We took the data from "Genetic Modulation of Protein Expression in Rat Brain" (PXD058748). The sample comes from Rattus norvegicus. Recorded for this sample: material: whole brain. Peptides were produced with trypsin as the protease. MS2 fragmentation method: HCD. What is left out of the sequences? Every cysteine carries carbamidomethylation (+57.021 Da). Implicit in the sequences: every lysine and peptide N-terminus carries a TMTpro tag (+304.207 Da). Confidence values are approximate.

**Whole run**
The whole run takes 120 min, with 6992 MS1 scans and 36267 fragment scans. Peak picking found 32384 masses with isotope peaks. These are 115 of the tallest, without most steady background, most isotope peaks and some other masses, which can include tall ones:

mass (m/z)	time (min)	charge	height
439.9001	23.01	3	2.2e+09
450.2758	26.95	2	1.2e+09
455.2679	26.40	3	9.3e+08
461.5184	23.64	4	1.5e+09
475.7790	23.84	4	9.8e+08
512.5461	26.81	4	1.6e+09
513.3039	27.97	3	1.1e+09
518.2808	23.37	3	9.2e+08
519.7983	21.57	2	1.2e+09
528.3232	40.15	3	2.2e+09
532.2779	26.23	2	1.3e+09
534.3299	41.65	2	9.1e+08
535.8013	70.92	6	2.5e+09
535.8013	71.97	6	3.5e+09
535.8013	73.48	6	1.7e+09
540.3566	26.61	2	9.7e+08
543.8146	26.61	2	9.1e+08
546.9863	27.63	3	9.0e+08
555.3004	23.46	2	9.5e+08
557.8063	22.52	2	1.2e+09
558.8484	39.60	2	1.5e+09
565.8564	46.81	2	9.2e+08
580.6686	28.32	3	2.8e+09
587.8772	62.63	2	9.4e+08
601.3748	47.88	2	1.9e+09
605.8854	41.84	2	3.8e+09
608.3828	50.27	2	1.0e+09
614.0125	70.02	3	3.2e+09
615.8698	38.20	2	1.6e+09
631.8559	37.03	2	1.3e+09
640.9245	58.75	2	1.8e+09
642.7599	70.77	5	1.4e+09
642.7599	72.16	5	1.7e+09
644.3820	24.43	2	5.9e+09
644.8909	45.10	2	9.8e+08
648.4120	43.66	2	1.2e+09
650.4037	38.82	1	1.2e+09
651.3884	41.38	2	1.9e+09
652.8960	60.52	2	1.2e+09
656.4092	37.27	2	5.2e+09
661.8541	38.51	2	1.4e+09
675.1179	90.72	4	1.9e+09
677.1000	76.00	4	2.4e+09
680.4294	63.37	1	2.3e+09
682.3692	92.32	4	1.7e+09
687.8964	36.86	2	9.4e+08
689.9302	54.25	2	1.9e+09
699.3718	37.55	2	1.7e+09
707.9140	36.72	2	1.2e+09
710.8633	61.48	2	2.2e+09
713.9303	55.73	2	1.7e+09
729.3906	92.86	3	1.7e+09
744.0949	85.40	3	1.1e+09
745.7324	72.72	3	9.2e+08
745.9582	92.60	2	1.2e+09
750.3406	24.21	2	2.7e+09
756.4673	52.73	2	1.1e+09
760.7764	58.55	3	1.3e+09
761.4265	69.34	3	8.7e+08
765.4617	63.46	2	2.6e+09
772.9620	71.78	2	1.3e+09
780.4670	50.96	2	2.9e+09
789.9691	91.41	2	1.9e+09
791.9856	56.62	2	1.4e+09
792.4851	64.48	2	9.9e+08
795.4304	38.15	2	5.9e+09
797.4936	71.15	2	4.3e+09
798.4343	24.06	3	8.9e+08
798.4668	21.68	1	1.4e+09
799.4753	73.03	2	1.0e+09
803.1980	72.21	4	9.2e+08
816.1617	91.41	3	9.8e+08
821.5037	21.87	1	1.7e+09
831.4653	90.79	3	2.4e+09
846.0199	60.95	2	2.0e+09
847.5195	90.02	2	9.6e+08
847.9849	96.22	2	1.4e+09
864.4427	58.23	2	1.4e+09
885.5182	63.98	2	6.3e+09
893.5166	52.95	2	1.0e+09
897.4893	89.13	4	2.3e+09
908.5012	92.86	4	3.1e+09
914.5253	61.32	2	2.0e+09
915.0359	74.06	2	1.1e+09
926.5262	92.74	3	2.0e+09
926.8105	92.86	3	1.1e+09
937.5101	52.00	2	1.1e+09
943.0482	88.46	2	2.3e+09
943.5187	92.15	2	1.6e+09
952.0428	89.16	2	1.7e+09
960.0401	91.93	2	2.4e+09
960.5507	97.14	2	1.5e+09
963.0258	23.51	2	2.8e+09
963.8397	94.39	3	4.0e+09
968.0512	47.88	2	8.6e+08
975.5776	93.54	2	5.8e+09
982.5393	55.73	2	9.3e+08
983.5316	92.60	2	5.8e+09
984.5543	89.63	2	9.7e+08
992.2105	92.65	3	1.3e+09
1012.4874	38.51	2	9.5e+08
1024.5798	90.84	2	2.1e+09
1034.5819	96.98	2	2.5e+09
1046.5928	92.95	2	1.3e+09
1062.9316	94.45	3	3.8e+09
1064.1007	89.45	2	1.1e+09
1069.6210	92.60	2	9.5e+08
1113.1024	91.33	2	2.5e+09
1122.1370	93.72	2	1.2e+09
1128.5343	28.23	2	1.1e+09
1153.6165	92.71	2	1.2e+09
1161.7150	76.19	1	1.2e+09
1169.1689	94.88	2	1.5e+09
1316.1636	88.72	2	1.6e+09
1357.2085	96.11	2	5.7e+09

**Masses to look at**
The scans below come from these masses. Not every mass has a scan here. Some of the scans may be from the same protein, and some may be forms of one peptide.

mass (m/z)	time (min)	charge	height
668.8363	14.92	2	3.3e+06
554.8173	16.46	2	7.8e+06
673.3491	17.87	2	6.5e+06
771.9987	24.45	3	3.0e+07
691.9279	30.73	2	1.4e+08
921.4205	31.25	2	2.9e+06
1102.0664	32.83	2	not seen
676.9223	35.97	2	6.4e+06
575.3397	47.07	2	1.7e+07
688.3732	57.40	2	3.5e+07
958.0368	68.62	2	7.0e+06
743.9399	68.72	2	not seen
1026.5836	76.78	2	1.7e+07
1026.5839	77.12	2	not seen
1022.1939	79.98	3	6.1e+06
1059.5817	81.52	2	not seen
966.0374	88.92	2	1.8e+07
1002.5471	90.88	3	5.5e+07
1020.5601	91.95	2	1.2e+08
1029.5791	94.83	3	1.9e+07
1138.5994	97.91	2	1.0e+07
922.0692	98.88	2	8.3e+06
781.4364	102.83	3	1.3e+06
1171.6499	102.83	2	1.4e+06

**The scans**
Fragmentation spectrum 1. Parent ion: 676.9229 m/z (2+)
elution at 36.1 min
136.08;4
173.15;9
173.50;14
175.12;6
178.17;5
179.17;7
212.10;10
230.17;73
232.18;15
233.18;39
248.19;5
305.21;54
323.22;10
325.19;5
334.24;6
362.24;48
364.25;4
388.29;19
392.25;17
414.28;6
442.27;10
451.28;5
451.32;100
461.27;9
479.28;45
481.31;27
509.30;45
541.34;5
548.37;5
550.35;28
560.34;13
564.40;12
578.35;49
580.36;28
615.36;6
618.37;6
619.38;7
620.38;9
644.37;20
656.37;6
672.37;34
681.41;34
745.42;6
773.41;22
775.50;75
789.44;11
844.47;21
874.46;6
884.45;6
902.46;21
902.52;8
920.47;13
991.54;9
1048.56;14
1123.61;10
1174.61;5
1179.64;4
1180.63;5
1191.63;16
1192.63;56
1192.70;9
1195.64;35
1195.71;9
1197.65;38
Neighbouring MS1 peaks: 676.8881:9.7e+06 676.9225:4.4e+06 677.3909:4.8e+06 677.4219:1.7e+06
Peak assignments: 451.32 y1 +K, 564.40 y2 +I, 775.50 y4 +PN, 392.25 b1 +S, 479.28 b2 +S, 578.35 b3 +V, 789.44 b5 +PN, 902.52 b6 +I, 461.27 b2-H2O, 560.34 b3-H2O, 364.25 a1, 451.28 a2, 550.35 a3, 325.19 int. PNI, 305.21 cleaved tag
Ranked matches:
  SSVPNIK | 45%
  SSVPNLK | 45%
The sequence fits with Ile and with Leu.
Source protein: Cytidine and dCMP deaminase domain-containing protein 1 (Cdadc1, A0ABK0LUG3)

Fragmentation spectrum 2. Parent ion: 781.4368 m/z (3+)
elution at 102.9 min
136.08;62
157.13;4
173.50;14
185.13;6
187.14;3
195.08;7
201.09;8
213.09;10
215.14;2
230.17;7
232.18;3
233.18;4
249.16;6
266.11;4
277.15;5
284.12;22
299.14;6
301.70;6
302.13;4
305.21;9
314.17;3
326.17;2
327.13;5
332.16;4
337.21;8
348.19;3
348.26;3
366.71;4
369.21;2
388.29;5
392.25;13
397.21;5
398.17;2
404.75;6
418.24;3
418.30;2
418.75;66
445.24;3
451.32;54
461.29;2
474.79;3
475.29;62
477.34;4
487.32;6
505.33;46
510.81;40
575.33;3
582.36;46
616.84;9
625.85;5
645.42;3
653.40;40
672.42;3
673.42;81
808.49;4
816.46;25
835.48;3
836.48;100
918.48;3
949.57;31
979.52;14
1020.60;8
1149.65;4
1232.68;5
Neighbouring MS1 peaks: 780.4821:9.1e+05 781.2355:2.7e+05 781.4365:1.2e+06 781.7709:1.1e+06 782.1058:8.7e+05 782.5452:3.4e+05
Peak assignments: 451.32 y1 +K, 582.36 y2 +M, 653.40 y3 +A, 816.46 y4 +Y, 979.52 y5 +Y, 392.25 b1 +S, 505.33 b2 +I, 673.42 b4 +PA, 836.48 b5 +Y, 949.57 b6 +L, 1020.60 b7 +A, 1149.65 b8 +E, 487.32 b2-H2O, 1232.68 b9-H2O, 477.34 a2, 645.42 a4, 808.49 a5, 157.13 int. LA-CO, 185.13 int. LA, 187.14 int. TL-CO, 201.09 int. AE, 215.14 int. TL, 249.16 int. YL-CO, 277.15 int. YL, 284.12 int. AET-H2O, 299.14 int. YY-CO, 302.13 int. AET, 314.17 int. LAE, 327.13 int. YY, 332.16 int. PAY, 348.19 int. AYL, 398.17 int. YYA, 445.24 int. IPAY, 136.08 imm Y, 305.21 cleaved tag
Ranked matches:
  SIPAYLAETLYYAMK | 99%
Source protein: Annexin A5 (Anxa5, P14668)

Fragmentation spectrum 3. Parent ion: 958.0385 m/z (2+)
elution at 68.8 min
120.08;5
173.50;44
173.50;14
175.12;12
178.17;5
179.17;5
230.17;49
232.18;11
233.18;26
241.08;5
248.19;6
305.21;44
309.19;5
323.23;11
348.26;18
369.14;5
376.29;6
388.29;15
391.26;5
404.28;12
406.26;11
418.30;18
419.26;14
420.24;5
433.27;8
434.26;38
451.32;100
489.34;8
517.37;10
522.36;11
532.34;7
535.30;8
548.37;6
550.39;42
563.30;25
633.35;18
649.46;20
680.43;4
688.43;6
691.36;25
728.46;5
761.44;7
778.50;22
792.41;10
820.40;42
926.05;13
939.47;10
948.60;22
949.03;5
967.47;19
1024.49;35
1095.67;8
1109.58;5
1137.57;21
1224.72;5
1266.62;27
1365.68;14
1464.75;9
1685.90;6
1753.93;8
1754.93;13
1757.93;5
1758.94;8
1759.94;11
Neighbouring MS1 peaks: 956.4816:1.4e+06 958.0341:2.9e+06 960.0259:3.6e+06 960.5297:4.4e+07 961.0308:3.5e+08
Peak assignments: 451.32 y1 +K, 550.39 y2 +V, 649.46 y3 +V, 778.50 y4 +E, 948.60 y6 +GI, 1095.67 y7 +F, 1224.72 y8 +E, 434.26 b1 +E, 563.30 b2 +E, 691.36 b3 +Q, 820.40 b4 +E, 967.47 b5 +F, 1024.49 b6 +G, 1137.57 b7 +I, 1266.62 b8 +E, 1365.68 b9 +V, 1464.75 b10 +V, 406.26 a1, 535.30 a2, 792.41 a4, 939.47 a5, 1109.58 a7, 949.03 prec-H2O(2+), 120.08 imm F, 305.21 cleaved tag
Ranked matches:
  EEQEFGIEVVK | 99%
Source protein: Protein cereblon (Crbn, Q56AP7)

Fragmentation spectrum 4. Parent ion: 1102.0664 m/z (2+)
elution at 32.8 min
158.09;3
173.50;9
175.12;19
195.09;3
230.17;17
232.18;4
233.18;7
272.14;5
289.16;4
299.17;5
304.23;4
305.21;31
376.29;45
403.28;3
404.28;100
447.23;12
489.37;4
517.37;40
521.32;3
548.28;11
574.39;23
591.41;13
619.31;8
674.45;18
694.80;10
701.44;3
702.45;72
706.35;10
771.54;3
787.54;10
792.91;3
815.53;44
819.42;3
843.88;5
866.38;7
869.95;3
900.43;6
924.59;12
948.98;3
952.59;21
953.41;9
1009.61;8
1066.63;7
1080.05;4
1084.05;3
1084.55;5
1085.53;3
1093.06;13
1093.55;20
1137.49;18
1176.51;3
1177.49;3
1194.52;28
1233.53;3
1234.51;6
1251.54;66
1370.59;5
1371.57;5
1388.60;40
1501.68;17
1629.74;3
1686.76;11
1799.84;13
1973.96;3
Peak assignments: 175.12 y1 +R, 289.16 y2 +N, 447.23 y4 +GT, 548.28 y5 +T, 619.31 y6 +A, 706.35 y7 +S, 866.38 y8 +C, 953.41 y9 +S, 1137.49 y11 +PS, 1194.52 y12 +G, 1251.54 y13 +G, 1388.60 y14 +H, 694.80 y14(2+), 1501.68 y15 +L, 1629.74 y16 +Q, 1686.76 y17 +G, 843.88 y17(2+), 1799.84 y18 +L, 900.43 y18(2+), 404.28 b1 +V, 517.37 b2 +L, 574.39 b3 +G, 702.45 b4 +Q, 815.53 b5 +L, 952.59 b6 +H, 1009.61 b7 +G, 1066.63 b8 +G, 792.91 b13(2+), 158.09 y1-NH3, 272.14 y2-NH3, 1176.51 y12-H2O, 1177.49 y12-NH3, 1233.53 y13-H2O, 1234.51 y13-NH3, 1370.59 y14-H2O, 1371.57 y14-NH3, 819.42 b14-H2O(2+), 869.95 b15-H2O(2+), 948.98 b17-H2O(2+), 376.29 a1, 489.37 a2, 674.45 a4, 787.54 a5, 924.59 a6, 1093.06 prec-H2O(2+), 1093.55 prec-NH3(2+), 195.09 int. HG, 299.17 int. LGQ, 305.21 cleaved tag
Ranked matches:
  VLGQLHGGPSSCSATGTNR | 99%
Source protein: Protease 1 (P15636, Achromobacter lyticus), a common contaminant

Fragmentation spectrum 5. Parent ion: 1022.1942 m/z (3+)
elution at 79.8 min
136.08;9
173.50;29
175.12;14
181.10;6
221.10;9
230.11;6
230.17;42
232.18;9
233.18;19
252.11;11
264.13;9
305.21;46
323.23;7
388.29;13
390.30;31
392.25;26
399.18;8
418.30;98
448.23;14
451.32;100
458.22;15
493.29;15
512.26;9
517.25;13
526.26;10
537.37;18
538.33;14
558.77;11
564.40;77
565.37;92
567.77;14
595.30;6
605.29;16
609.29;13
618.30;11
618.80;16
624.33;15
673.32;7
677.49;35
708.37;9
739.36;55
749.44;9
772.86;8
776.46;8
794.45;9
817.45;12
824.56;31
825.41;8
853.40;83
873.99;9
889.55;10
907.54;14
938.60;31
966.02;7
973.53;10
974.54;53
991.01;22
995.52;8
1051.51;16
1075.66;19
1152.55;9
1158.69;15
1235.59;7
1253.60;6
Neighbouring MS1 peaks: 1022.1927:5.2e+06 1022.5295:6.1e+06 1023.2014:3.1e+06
Peak assignments: 451.32 y1 +K, 564.40 y2 +L, 677.49 y3 +I, 824.56 y4 +F, 938.60 y5 +N, 1075.66 y6 +H, 538.33 y6(2+), 392.25 b1 +S, 493.29 b2 +T, 624.33 b3 +M, 739.36 b4 +D, 853.40 b5 +N, 1051.51 b7 +PT, 1152.55 b8 +T, 1253.60 b9 +T, 1158.69 y7-CH4SO, 1235.59 b9-H2O, 825.41 a5, 399.18 int. HNF, 512.26 int. HNFI, 136.08 imm Y, 305.21 cleaved tag
Ranked matches:
  STMDNPTTTQYANLM(+15.99)HNFILK | 99%
Source protein: Dynein light chain roadblock-type 1 (Dynlrb1, P62628)

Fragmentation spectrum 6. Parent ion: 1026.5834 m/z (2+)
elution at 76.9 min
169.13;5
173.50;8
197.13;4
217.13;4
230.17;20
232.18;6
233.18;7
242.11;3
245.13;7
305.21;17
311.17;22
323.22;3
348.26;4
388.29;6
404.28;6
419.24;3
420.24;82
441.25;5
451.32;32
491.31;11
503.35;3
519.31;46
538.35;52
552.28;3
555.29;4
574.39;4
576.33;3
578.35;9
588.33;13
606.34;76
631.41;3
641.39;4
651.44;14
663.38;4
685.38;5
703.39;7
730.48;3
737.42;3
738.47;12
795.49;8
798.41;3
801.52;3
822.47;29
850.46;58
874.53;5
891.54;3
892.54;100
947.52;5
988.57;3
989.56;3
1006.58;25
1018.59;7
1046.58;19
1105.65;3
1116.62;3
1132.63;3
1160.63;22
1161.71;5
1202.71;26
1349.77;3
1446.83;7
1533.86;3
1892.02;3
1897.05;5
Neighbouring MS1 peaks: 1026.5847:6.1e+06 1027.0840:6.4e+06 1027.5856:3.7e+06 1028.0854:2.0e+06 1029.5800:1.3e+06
Peak assignments: 451.32 y1 +K, 538.35 y2 +S, 651.44 y3 +I, 738.47 y4 +S, 795.49 y5 +G, 892.54 y6 +P, 1006.58 y7 +N, 1105.65 y8 +V, 1202.71 y9 +P, 1349.77 y10 +F, 1446.83 y11 +P, 1533.86 y12 +S, 420.24 b1 +D, 519.31 b2 +V, 606.34 b3 +S, 703.39 b4 +P, 850.46 b5 +F, 947.52 b6 +P, 1046.58 b7 +V, 1160.63 b8 +N, 874.53 y6-H2O, 988.57 y7-H2O, 989.56 y7-NH3, 588.33 b3-H2O, 685.38 b4-H2O, 491.31 a2, 578.35 a3, 822.47 a5, 1018.59 a7, 1132.63 a8, 169.13 int. PV-CO, 197.13 int. PV, 217.13 int. PF-CO, 242.11 int. PGS, 245.13 int. PF, 311.17 int. PVN, 441.25 int. PFPV, 552.28 int. PVNPGS, 555.29 int. PFPVN, 305.21 cleaved tag
Ranked matches:
  DVSPFPVNPGSISK | 99%
Source protein: Dedicator of cytokinesis 9 (Dock9, F1LSM8)

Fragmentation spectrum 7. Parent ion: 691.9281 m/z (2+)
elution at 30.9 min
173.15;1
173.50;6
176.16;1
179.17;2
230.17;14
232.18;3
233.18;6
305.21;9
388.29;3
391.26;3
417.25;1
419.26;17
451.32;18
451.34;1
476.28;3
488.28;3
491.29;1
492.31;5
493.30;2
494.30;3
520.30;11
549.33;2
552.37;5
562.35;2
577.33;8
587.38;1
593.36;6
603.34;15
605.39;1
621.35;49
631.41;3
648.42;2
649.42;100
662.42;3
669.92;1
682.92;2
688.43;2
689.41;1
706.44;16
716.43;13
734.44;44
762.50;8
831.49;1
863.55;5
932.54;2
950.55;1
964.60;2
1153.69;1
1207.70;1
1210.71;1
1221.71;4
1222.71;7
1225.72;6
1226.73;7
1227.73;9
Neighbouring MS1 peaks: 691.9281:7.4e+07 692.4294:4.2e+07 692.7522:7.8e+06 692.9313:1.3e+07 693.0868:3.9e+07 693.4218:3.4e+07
Peak assignments: 451.32 y1 +K, 552.37 y2 +T, 649.42 y3 +P, 762.50 y4 +I, 863.55 y5 +T, 964.60 y6 +T, 419.26 b1 +N, 520.30 b2 +T, 621.35 b3 +T, 734.44 b4 +I, 831.49 b5 +P, 932.54 b6 +T, 631.41 y3-H2O, 603.34 b3-H2O, 716.43 b4-H2O, 391.26 a1, 492.31 a2, 593.36 a3, 706.44 a4, 682.92 prec-H2O(2+), 305.21 cleaved tag
Ranked matches:
  NTTIPTK | 99%
Source protein: Heat shock cognate 71 kDa protein (Hspa8, P63018) (or a close relative)

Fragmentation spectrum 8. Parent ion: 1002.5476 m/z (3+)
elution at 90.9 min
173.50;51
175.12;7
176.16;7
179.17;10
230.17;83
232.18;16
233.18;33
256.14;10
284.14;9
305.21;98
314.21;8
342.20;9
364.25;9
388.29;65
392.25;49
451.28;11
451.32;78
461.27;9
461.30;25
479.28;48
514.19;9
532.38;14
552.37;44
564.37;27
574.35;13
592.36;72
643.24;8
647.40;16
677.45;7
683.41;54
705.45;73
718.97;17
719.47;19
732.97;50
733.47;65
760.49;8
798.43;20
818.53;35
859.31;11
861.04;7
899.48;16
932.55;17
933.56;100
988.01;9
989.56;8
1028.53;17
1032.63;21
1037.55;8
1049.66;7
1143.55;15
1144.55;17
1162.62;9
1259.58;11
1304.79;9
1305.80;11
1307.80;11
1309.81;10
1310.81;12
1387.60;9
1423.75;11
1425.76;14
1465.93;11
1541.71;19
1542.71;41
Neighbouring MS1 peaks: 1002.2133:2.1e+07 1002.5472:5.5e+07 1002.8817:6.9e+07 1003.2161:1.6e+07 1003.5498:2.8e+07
Peak assignments: 451.32 y1 +K, 552.37 y2 +T, 683.41 y3 +M, 798.43 y4 +D, 899.48 y5 +T, 1028.53 y6 +E, 1143.55 y7 +D, 1541.71 y10 +PWD, 392.25 b1 +S, 479.28 b2 +S, 592.36 b3 +I, 705.45 b4 +L, 818.53 b5 +L, 933.56 b6 +D, 1032.63 b7 +V, 732.97 b8(2+) +K, 989.56 b12(2+), 461.27 b2-H2O, 574.35 b3-H2O, 364.25 a1, 451.28 a2, 564.37 a3, 677.45 a4, 256.14 int. PW-CO, 284.14 int. PW, 314.21 int. SIL, 342.20 int. LLD, 514.19 int. PWDD, 532.38 int. VK, 643.24 int. PWDDE, 647.40 int. DVK, 760.49 int. LDVK, 305.21 cleaved tag, 733.47 b8(2+) 13C, 1144.55 y7 13C
Ranked matches:
  SSILLDVKPWDDETDMTK | 99%
Source protein: Elongation factor 1-beta (Eef1b2, A6IPG1)

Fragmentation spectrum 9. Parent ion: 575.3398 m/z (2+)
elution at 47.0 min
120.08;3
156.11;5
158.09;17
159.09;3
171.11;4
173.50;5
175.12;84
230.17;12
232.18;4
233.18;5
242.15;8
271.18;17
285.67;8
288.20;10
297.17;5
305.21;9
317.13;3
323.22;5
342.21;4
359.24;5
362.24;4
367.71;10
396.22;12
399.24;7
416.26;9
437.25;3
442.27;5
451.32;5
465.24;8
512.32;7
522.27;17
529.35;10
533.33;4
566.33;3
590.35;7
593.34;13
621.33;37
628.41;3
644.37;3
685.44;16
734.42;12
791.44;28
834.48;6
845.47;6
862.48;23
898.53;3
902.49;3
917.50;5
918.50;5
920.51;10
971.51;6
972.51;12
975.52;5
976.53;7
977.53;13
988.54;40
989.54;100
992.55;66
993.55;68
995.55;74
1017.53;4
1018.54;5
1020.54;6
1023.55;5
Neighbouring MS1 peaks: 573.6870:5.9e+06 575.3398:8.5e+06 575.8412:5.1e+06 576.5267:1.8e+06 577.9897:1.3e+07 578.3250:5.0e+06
Peak assignments: 175.12 y1 +R, 288.20 y2 +L, 359.24 y3 +A, 416.26 y4 +G, 529.35 y5 +L, 628.41 y6 +V, 685.44 y7 +G, 465.24 b1 +C, 522.27 b2 +G, 621.33 b3 +V, 734.42 b4 +L, 791.44 b5 +G, 862.48 b6 +A, 158.09 y1-NH3, 271.18 y2-NH3, 342.21 y3-NH3, 399.24 y4-NH3, 512.32 y5-NH3, 437.25 a1, 593.34 a3, 834.48 a6, 566.33 prec-H2O(2+), 242.15 int. LGA, 305.21 cleaved tag
Ranked matches:
  CGVLGALR | 99%
Source protein: Protein THEM6 (Them6, Q5XIE1)

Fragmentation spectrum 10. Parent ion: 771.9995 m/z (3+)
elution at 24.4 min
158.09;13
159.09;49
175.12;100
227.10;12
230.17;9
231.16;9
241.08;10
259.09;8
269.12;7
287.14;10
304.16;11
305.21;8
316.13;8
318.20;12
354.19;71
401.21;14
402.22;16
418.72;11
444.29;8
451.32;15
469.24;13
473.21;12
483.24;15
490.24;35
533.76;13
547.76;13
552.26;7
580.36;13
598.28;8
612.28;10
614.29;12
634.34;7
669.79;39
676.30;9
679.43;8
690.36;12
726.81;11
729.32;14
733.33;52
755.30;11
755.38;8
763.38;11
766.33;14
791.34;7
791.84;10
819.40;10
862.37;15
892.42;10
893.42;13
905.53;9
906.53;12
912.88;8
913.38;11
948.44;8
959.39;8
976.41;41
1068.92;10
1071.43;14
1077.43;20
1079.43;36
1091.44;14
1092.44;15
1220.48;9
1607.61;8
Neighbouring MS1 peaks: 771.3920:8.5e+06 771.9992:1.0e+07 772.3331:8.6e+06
Peak assignments: 175.12 y1 +R, 304.16 y2 +E, 490.24 y3 +W, 676.30 y5 +GE, 733.33 y6 +G, 862.37 y7 +E, 976.41 y8 +N, 1091.44 y9 +D, 1220.48 y10 +E, 1607.61 y13 +EEE, 231.16 b1(2+) +R, 354.19 b3(2+) +MD, 418.72 b4(2+) +E, 483.24 b5(2+) +E, 547.76 b6(2+) +E, 612.28 b7(2+) +E, 669.79 b8(2+) +D, 726.81 b9(2+) +N, 791.34 b10(2+) +E, 912.88 b13(2+) +GGE, 158.09 y1-NH3, 287.14 y2-NH3, 473.21 y3-NH3, 959.39 y8-NH3, 690.36 b3-NH3, 819.40 b4-NH3, 948.44 b5-NH3, 766.33 prec-NH3(3+), 241.08 int. EE-H2O, 259.09 int. EE, 316.13 int. EW, 159.09 imm W, 305.21 cleaved tag, 791.84 b10(2+) 13C, 913.38 b13(2+) 13C, 1092.44 y9 13C
Ranked matches:
  RMDEEEEDNEGGEWER | 99%
Source protein: Eukaryotic translation initiation factor 3 subunit C (Eif3c, B5DFC8)

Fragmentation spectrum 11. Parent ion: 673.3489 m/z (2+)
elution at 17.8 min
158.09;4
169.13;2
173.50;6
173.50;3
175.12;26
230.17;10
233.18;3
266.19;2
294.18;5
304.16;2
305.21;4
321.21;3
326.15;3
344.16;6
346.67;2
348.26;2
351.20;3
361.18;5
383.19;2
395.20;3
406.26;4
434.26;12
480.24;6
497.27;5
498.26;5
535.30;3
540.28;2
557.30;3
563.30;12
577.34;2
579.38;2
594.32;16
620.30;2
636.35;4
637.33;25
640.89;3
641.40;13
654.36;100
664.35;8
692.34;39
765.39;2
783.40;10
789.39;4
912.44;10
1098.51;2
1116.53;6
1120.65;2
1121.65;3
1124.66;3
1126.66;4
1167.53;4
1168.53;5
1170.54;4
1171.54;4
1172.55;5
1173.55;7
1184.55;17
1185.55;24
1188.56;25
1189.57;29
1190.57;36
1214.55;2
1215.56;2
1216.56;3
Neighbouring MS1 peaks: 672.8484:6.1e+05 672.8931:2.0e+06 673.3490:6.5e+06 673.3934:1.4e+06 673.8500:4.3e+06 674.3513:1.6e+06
Peak assignments: 175.12 y1 +R, 304.16 y2 +E, 361.18 y3 +G, 557.30 y5 +PV, 654.36 y6 +P, 783.40 y7 +E, 912.44 y8 +E, 434.26 b1 +E, 563.30 b2 +E, 692.34 b3 +E, 789.39 b4 +P, 158.09 y1-NH3, 344.16 y3-NH3, 540.28 y5-NH3, 636.35 y6-H2O, 637.33 y6-NH3, 765.39 y7-H2O, 406.26 a1, 535.30 a2, 664.35 prec-H2O(2+), 294.18 int. PPV, 351.20 int. PPVG, 383.19 int. PVGE, 480.24 int. PPVGE, 305.21 cleaved tag
Ranked matches:
  EEEPPVGER | 99%
Source protein: Centriole, cilia and spindle-associated protein (Ccsap, A0ABK0LGN9)

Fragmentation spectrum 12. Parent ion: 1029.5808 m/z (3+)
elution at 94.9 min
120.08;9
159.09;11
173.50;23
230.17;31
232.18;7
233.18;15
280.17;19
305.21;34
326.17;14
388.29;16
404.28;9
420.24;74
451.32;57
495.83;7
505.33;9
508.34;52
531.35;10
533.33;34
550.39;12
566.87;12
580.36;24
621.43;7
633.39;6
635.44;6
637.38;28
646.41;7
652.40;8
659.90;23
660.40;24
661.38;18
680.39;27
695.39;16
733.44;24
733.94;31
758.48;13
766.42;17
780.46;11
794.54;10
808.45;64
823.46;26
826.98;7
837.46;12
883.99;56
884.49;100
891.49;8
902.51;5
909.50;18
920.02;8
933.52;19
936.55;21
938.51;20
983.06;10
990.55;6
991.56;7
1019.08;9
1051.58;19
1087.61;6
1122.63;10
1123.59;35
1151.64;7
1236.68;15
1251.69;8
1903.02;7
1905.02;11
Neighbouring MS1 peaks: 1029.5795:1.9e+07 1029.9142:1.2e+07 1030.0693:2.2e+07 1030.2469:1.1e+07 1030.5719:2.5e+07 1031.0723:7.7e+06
Peak assignments: 451.32 y1 +K, 580.36 y2 +E, 695.39 y3 +D, 766.42 y4 +A, 837.46 y5 +A, 938.51 y6 +T, 1122.63 y8 +AI, 794.54 b2 +GK, 495.83 b4(2+) +PV, 531.35 b5(2+) +A, 566.87 b6(2+) +A, 659.90 b8(2+) +GE, 733.44 b9(2+) +F, 883.99 b11(2+) +WD, 933.52 b12(2+) +V, 983.06 b13(2+) +V, 120.08 imm F, 159.09 imm W, 305.21 cleaved tag, 660.40 b8(2+) 13C, 733.94 b9(2+) 13C, 884.49 b11(2+) 13C
Ranked matches:
  GKPVAAGEFWDVVAITAADEK | 99%
Source protein: Putative GDP-L-fucose pyrophosphorylase (Fpgt, Q712G8)

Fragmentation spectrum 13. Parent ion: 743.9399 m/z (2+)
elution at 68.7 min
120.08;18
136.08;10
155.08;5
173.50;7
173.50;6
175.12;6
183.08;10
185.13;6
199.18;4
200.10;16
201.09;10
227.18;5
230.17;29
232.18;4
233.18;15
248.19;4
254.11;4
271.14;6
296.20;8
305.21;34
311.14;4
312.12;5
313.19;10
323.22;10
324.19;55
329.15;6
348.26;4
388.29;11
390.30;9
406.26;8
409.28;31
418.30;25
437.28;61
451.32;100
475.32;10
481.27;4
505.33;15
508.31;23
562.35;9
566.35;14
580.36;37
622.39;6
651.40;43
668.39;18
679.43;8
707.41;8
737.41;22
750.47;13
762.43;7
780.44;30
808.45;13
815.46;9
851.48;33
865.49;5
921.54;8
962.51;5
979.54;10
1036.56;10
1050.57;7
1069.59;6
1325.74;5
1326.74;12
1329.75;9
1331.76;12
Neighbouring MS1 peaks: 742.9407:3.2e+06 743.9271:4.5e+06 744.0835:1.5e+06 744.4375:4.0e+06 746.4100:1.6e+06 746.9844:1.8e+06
Peak assignments: 451.32 y1 +K, 566.35 y2 +D, 679.43 y3 +I, 750.47 y4 +A, 865.49 y5 +D, 1069.59 y7 +GF, 418.30 b1 +L, 475.32 b2 +G, 622.39 b3 +F, 737.41 b4 +D, 808.45 b5 +A, 921.54 b6 +I, 1036.56 b7 +D, 390.30 a1, 120.08 imm F, 305.21 cleaved tag
Ranked matches:
  LGFDAIDK | 99%
Source protein: Splicing factor, arginine/serine-rich 14 (Predicted) (Sugp2, A6KA71)

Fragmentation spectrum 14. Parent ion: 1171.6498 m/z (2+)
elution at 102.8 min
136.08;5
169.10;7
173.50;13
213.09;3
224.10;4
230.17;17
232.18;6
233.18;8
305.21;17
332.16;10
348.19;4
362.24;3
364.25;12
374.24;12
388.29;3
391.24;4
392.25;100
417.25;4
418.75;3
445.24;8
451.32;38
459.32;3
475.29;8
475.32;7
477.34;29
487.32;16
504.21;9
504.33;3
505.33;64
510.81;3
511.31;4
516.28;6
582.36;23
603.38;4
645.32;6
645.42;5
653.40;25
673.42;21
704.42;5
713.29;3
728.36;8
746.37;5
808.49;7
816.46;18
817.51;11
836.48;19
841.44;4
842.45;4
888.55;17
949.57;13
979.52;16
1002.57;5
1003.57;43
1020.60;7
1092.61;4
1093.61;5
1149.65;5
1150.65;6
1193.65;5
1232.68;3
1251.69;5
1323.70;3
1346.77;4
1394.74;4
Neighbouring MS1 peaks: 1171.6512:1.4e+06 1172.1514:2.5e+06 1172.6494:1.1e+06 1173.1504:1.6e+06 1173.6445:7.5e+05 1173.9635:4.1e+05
The same neutral mass as scan 2, in a different charge state and at about the same time. The peaks in common include scan 2's b6, b7, b8, y1, y2, y3, y4 and y5.
Peak assignments: 451.32 y1 +K, 582.36 y2 +M, 653.40 y3 +A, 816.46 y4 +Y, 979.52 y5 +Y, 1092.61 y6 +L, 1193.65 y7 +T, 392.25 b1 +S, 505.33 b2 +I, 673.42 b4 +PA, 836.48 b5 +Y, 949.57 b6 +L, 1020.60 b7 +A, 1149.65 b8 +E, 487.32 b2-H2O, 1232.68 b9-H2O, 364.25 a1, 477.34 a2, 645.42 a4, 808.49 a5, 169.10 int. PA, 332.16 int. PAY, 348.19 int. AYL, 445.24 int. IPAY, 516.28 int. PAYLA, 645.32 int. PAYLAE, 136.08 imm Y, 305.21 cleaved tag, 1093.61 y6 13C, 1150.65 b8 13C
Ranked matches:
  SIPAYLAETLYYAMK | 99%
Source protein: Annexin A5 (Anxa5, P14668)

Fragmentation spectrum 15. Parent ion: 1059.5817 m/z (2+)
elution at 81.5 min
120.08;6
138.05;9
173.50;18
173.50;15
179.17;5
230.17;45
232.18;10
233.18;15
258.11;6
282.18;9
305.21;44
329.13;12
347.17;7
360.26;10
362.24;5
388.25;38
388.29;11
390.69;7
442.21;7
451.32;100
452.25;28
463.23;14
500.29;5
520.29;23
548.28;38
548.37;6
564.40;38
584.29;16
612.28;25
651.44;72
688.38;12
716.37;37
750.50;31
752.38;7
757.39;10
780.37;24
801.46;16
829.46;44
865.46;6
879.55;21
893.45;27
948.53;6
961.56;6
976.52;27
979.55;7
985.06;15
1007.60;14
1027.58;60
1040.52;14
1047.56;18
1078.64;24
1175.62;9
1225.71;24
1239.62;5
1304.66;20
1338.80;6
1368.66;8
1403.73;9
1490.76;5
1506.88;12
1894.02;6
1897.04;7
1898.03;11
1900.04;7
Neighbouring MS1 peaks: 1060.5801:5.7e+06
Peak assignments: 451.32 y1 +K, 564.40 y2 +L, 651.44 y3 +S, 750.50 y4 +V, 879.55 y5 +E, 1007.60 y6 +Q, 1078.64 y7 +A, 1225.71 y8 +F, 1338.80 y9 +I, 1506.88 y11 +PA, 452.25 b1 +M(+15.99), 612.28 b2 +C, 780.37 b4 +PA, 893.45 b5 +I, 1040.52 b6 +F, 1239.62 b8 +AQ, 1368.66 b9 +E, 548.28 b2-CH4SO, 716.37 b4-CH4SO, 829.46 b5-CH4SO, 976.52 b6-CH4SO, 1047.56 b7-CH4SO, 1175.62 b8-CH4SO, 1304.66 b9-CH4SO, 1403.73 b10-CH4SO, 1490.76 b11-CH4SO, 584.29 a2, 752.38 a4, 865.46 a5, 1027.58 prec-CH4SO(2+), 258.11 int. QE, 282.18 int. PAI, 329.13 int. CPA, 347.17 int. FAQ, 442.21 int. CPAI, 500.29 int. PAIFA, 120.08 imm F, 305.21 cleaved tag
Ranked matches:
  M(+15.99)CPAIFAQEVSLK | 99%
Source protein: Phosphatidylinositol-specific phospholipase C, X domain containing 3 (Plcxd3, D4A1H2)

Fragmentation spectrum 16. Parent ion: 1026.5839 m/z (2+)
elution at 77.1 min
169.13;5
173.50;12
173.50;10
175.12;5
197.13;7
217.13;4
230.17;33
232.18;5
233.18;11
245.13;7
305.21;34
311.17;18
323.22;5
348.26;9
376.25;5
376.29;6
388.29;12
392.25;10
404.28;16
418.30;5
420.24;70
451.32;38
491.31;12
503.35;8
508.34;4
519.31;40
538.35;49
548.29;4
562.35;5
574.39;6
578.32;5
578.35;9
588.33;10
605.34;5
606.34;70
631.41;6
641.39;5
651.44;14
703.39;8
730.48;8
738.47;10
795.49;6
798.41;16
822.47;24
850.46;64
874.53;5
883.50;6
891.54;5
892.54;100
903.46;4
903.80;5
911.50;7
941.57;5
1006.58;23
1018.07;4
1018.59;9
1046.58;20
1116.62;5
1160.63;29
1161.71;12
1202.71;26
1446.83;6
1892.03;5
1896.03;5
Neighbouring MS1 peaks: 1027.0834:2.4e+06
Same precursor as scan 6 and at about the same time. Recurring here: that scan's y2, y3, y4, y5, y6, y7, y9 and y11.
Peak assignments: 451.32 y1 +K, 538.35 y2 +S, 651.44 y3 +I, 738.47 y4 +S, 795.49 y5 +G, 892.54 y6 +P, 1006.58 y7 +N, 1202.71 y9 +PV, 1446.83 y11 +PF, 420.24 b1 +D, 519.31 b2 +V, 606.34 b3 +S, 703.39 b4 +P, 850.46 b5 +F, 1046.58 b7 +PV, 1160.63 b8 +N, 874.53 y6-H2O, 588.33 b3-H2O, 392.25 a1, 491.31 a2, 578.35 a3, 822.47 a5, 1018.59 a7, 1018.07 prec-NH3(2+), 169.13 int. PV-CO, 197.13 int. PV, 217.13 int. PF-CO, 245.13 int. PF, 311.17 int. PVN, 305.21 cleaved tag
Ranked matches:
  DVSPFPVNPGSISK | 99%
Source protein: Dedicator of cytokinesis 9 (Dock9, F1LSM8)

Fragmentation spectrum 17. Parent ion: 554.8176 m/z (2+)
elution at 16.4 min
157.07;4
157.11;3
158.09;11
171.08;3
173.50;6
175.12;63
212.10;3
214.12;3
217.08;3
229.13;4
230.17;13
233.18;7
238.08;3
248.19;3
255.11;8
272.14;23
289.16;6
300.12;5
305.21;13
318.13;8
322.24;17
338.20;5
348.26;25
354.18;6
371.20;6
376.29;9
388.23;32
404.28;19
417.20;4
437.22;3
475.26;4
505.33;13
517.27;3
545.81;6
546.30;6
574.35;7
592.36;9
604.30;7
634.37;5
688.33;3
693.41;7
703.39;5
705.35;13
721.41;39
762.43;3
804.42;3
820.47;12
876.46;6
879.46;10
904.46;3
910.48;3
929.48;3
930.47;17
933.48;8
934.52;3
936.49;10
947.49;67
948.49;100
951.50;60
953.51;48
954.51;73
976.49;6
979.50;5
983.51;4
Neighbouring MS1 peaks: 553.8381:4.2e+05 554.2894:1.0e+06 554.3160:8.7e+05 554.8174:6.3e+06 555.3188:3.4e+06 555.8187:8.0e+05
Peak assignments: 175.12 y1 +R, 289.16 y2 +N, 388.23 y3 +V, 517.27 y4 +E, 604.30 y5 +S, 705.35 y6 +T, 404.28 b1 +V, 505.33 b2 +T, 592.36 b3 +S, 721.41 b4 +E, 820.47 b5 +V, 934.52 b6 +N, 157.11 y1-H2O, 158.09 y1-NH3, 272.14 y2-NH3, 371.20 y3-NH3, 688.33 y6-NH3, 574.35 b3-H2O, 703.39 b4-H2O, 376.29 a1, 693.41 a4, 545.81 prec-H2O(2+), 546.30 prec-NH3(2+), 300.12 int. TSE-H2O, 318.13 int. TSE, 417.20 int. TSEV, 305.21 cleaved tag
Ranked matches:
  VTSEVNR | 99%
Source protein: Flotillin-2 (Flot2, Q9Z2S9)

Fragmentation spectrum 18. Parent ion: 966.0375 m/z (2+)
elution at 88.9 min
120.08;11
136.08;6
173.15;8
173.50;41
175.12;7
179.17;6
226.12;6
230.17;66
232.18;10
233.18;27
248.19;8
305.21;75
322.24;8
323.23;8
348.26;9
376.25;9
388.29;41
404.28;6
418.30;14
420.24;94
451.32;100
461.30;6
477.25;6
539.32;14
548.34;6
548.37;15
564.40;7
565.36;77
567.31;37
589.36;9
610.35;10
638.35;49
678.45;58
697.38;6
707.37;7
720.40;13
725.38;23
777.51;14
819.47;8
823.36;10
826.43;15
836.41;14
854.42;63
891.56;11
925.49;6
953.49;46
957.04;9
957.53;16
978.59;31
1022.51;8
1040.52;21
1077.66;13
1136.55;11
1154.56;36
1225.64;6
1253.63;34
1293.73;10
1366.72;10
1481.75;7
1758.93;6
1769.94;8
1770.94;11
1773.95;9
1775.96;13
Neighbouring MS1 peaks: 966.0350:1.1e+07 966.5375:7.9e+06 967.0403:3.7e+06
Peak assignments: 451.32 y1 +K, 565.36 y2 +N, 678.45 y3 +L, 777.51 y4 +V, 891.56 y5 +N, 978.59 y6 +S, 1077.66 y7 +V, 1293.73 y9 +SE, 420.24 b1 +D, 567.31 b2 +F, 638.35 b3 +A, 725.38 b4 +S, 854.42 b5 +E, 953.49 b6 +V, 1040.52 b7 +S, 1154.56 b8 +N, 1253.63 b9 +V, 1366.72 b10 +L, 548.34 y2-NH3, 707.37 b4-H2O, 836.41 b5-H2O, 1022.51 b7-H2O, 1136.55 b8-H2O, 539.32 a2, 610.35 a3, 697.38 a4, 826.43 a5, 925.49 a6, 1225.64 a9, 957.04 prec-H2O(2+), 957.53 prec-NH3(2+), 120.08 imm F, 305.21 cleaved tag
Ranked matches:
  DFASEVSNVLNK | 99%
Source protein: RCG55706 (Stam, A0A0G2K9W6)

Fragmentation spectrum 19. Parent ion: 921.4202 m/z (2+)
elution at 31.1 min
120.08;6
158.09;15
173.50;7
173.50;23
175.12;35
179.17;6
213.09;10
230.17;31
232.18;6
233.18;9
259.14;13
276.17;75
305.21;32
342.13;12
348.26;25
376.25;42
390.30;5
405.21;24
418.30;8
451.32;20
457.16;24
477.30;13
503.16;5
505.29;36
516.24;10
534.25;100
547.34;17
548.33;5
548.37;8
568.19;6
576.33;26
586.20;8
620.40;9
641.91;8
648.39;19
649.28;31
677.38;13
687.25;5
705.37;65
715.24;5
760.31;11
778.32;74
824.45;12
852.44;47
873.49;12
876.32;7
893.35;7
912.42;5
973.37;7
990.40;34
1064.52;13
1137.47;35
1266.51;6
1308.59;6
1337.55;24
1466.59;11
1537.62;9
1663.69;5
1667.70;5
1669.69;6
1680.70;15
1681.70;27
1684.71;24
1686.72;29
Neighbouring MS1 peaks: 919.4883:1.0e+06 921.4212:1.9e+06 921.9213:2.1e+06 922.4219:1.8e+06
Peak assignments: 175.12 y1 +R, 276.17 y2 +T, 405.21 y3 +E, 534.25 y4 +E, 649.28 y5 +D, 778.32 y6 +E, 893.35 y7 +D, 990.40 y8 +P, 1137.47 y9 +F, 1266.51 y10 +E, 1337.55 y11 +A, 1466.59 y12 +E, 376.25 b1 +A, 505.29 b2 +E, 576.33 b3 +A, 705.37 b4 +E, 852.44 b5 +F, 1064.52 b7 +PD, 1308.59 b9 +ED, 158.09 y1-NH3, 259.14 y2-NH3, 516.24 y4-H2O, 760.31 y6-H2O, 876.32 y7-NH3, 973.37 y8-NH3, 348.26 a1, 477.30 a2, 548.33 a3, 677.38 a4, 824.45 a5, 912.42 prec-H2O(2+), 213.09 int. PD, 342.13 int. PDE, 457.16 int. PDED, 503.16 int. EDEE, 586.20 int. PDEDE, 715.24 int. PDEDEE, 120.08 imm F, 305.21 cleaved tag
Ranked matches:
  AEAEFPDEDEETR | 99%
Source protein: RNA-binding protein 33 (Rbm33, D3ZTA8)

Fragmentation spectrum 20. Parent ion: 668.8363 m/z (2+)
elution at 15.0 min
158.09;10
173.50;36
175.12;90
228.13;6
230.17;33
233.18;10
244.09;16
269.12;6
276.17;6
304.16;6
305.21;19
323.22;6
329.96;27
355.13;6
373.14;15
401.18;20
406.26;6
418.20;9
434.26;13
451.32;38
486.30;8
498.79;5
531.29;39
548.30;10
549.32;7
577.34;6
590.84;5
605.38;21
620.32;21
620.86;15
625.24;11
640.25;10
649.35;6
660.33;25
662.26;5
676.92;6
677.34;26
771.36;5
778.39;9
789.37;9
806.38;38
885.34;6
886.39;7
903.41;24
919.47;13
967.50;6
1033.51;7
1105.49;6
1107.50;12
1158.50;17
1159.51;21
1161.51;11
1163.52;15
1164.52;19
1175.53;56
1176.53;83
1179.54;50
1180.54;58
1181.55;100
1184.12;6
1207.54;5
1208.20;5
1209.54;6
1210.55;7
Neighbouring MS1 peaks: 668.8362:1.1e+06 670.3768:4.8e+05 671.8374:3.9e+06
Peak assignments: 175.12 y1 +R, 304.16 y2 +E, 418.20 y3 +N, 531.29 y4 +L, 660.33 y5 +E, 789.37 y6 +E, 903.41 y7 +N, 434.26 b1 +E, 548.30 b2 +N, 677.34 b3 +E, 806.38 b4 +E, 919.47 b5 +L, 1033.51 b6 +N, 158.09 y1-NH3, 401.18 y3-NH3, 771.36 y6-H2O, 886.39 y7-NH3, 406.26 a1, 649.35 a3, 778.39 a4, 355.13 int. NEE-H2O, 373.14 int. NEE, 305.21 cleaved tag
Ranked matches:
  ENEELNER | 99%
Source protein: Rho-associated protein kinase 1 (Rock1, Q63644)

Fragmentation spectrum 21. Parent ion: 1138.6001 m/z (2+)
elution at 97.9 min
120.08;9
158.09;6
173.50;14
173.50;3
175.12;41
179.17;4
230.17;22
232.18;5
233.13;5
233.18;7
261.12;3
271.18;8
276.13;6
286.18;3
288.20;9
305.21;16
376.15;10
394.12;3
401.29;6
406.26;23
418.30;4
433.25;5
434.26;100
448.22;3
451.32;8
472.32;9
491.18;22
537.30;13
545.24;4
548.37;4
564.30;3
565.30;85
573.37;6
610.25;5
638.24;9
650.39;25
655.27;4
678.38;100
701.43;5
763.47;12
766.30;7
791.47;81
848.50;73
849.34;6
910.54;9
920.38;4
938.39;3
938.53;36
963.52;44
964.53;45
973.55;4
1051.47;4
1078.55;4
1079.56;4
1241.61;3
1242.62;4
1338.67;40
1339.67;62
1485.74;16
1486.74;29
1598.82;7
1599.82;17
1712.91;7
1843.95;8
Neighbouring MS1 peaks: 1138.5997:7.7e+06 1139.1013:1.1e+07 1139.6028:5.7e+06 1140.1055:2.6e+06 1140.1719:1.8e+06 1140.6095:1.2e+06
Peak assignments: 175.12 y1 +R, 288.20 y2 +L, 401.29 y3 +I, 472.32 y4 +A, 573.37 y5 +T, 701.43 y6 +Q, 848.50 y7 +F, 963.52 y8 +D, 1078.55 y9 +D, 1241.61 y10 +Y, 1338.67 y11 +P, 1485.74 y12 +F, 1598.82 y13 +L, 434.26 b1 +E, 565.30 b2 +M, 678.38 b3 +L, 791.47 b4 +L, 938.53 b5 +F, 158.09 y1-NH3, 271.18 y2-NH3, 406.26 a1, 537.30 a2, 650.39 a3, 763.47 a4, 910.54 a5, 233.13 int. PY-CO, 261.12 int. PY, 276.13 int. FQ, 286.18 int. TAI, 376.15 int. PYD, 394.12 int. YDD, 448.22 int. FQTA, 491.18 int. PYDD, 638.24 int. PYDDF, 766.30 int. PYDDFQ, 120.08 imm F, 305.21 cleaved tag, 964.53 y8 13C, 1079.56 y9 13C, 1242.62 y10 13C, 1339.67 y11 13C
Ranked matches:
  EMLLFPYDDFQTAILR | 99%
Source protein: Dedicator of cytokinesis 9 (Dock9, F1LSM8)

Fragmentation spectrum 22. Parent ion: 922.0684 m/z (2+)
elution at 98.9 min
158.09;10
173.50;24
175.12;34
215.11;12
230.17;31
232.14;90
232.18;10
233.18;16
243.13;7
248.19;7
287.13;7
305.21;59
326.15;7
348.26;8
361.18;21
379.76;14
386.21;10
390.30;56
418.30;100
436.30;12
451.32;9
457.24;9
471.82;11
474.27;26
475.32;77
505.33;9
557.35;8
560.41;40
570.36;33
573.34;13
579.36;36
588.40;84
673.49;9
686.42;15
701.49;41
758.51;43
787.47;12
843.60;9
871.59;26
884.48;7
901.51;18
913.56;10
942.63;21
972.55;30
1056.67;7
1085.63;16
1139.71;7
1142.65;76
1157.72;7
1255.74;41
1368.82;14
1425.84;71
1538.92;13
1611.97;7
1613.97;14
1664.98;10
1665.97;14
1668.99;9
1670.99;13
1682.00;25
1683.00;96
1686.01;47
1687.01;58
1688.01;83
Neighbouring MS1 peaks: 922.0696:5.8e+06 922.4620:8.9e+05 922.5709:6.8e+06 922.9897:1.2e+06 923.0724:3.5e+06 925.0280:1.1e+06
Peak assignments: 175.12 y1 +R, 232.14 y2 +G, 361.18 y3 +E, 474.27 y4 +I, 573.34 y5 +V, 686.42 y6 +L, 787.47 y7 +T, 901.51 y8 +N, 972.55 y9 +A, 1085.63 y10 +L, 1142.65 y11 +G, 1255.74 y12 +L, 1368.82 y13 +L, 1425.84 y14 +G, 418.30 b1 +L, 475.32 b2 +G, 588.40 b3 +L, 701.49 b4 +L, 758.51 b5 +G, 871.59 b6 +L, 942.63 b7 +A, 1056.67 b8 +N, 1157.72 b9 +T, 158.09 y1-NH3, 215.11 y2-NH3, 457.24 y4-NH3, 884.48 y8-NH3, 1139.71 b9-H2O, 390.30 a1, 560.41 a3, 673.49 a4, 843.60 a6, 913.56 prec-NH3(2+), 243.13 int. IE, 287.13 int. ANT, 305.21 cleaved tag
Ranked matches:
  LGLLGLANTLVIEGR | 99%
Source protein: Peroxisomal multifunctional enzyme type 2 (Hsd17b4, P97852)

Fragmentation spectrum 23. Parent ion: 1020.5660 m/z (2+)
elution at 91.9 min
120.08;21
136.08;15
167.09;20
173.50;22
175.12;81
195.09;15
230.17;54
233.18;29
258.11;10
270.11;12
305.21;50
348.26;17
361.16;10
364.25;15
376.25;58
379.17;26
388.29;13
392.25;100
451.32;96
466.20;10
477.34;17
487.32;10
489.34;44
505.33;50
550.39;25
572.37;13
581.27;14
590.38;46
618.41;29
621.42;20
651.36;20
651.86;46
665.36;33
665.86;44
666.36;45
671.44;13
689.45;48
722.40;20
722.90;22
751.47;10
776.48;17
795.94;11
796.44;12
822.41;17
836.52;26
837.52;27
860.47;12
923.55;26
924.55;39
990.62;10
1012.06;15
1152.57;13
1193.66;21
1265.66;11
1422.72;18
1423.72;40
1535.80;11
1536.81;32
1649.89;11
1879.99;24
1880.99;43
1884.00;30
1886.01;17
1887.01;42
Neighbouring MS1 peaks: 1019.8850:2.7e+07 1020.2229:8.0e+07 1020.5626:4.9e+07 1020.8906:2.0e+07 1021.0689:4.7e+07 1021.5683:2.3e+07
Peak assignments: 175.12 y1 +R, 581.27 y4 +YQD, 822.41 y6 +QI, 1422.72 y12, 1535.80 y13 +L, 392.25 b1 +S, 505.33 b2 +I, 618.41 b3 +L, 776.48 b5 +GT, 990.62 b7 +LT, 487.32 b2-H2O, 364.25 a1, 477.34 a2, 1012.06 prec-NH3(2+), 136.08 imm Y, 305.21 cleaved tag
Ranked matches:
  SILGTLTVEQIYQDR | 99%
Source protein: Flotillin-2 (Flot2, Q9Z2S9)
Likely also present: AITVFSPDGHLFQVEYAQEAVK/3 at m/z 1019.89, with 451.32 y1, 489.34 b2, 550.39 y2, 590.38 b3, 621.42 y3, 689.45 b4, 836.52 b5, 923.55 b6

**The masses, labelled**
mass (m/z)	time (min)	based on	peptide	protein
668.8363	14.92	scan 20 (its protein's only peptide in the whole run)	ENEELNER	Rock1 (rests on one peptide)
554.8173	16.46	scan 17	VTSEVNR	Flot2
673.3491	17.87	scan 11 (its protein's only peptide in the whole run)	EEEPPVGER	Ccsap (rests on one peptide)
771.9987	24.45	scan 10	RMDEEEEDNEGGEWER	Eif3c
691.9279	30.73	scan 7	NTTIPTK	Hspa8 (or a close relative)
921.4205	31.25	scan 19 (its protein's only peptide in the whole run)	AEAEFPDEDEETR	Rbm33 (rests on one peptide)
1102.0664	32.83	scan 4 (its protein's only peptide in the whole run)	VLGQLHGGPSSCSATGTNR	Protease 1 (P15636) of Achromobacter lyticus, a contaminant (rests on one peptide)
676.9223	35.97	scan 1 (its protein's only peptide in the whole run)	SSVPNIK (I or L uncertain)	Cdadc1 (rests on one peptide)
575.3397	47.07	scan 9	CGVLGALR	Them6
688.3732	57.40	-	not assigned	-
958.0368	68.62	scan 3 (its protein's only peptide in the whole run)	EEQEFGIEVVK	Crbn (rests on one peptide)
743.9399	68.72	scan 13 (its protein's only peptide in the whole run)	LGFDAIDK	Sugp2 (rests on one peptide)
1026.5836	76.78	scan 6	DVSPFPVNPGSISK	Dock9
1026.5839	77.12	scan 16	DVSPFPVNPGSISK	Dock9
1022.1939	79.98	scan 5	STMDNPTTTQYANLM(+15.99)HNFILK	Dynlrb1
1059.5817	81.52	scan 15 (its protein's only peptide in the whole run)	M(+15.99)CPAIFAQEVSLK	Plcxd3 (rests on one peptide)
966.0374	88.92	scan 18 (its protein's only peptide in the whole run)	DFASEVSNVLNK	Stam (rests on one peptide)
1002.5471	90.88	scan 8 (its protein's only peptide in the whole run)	SSILLDVKPWDDETDMTK	Eef1b2 (rests on one peptide)
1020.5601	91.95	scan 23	SILGTLTVEQIYQDR	Flot2
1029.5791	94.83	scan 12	GKPVAAGEFWDVVAITAADEK	Fpgt
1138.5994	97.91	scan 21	EMLLFPYDDFQTAILR	Dock9
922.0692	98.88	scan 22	LGLLGLANTLVIEGR	Hsd17b4
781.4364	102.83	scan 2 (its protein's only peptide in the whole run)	SIPAYLAETLYYAMK	Anxa5 (rests on one peptide)
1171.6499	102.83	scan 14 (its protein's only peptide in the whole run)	SIPAYLAETLYYAMK	Anxa5 (rests on one peptide)

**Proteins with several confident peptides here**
- Scans 6, 16 and 21: 2 peptides of Dedicator of cytokinesis 9 (Dock9, F1LSM8). These scans cover residues 71-86 and 1181-1194 of its 2116 residues.
- Scans 17 and 23: 2 peptides of Flotillin-2 (Flot2, Q9Z2S9). These scans cover residues 113-127 and 391-397 of its 428 residues.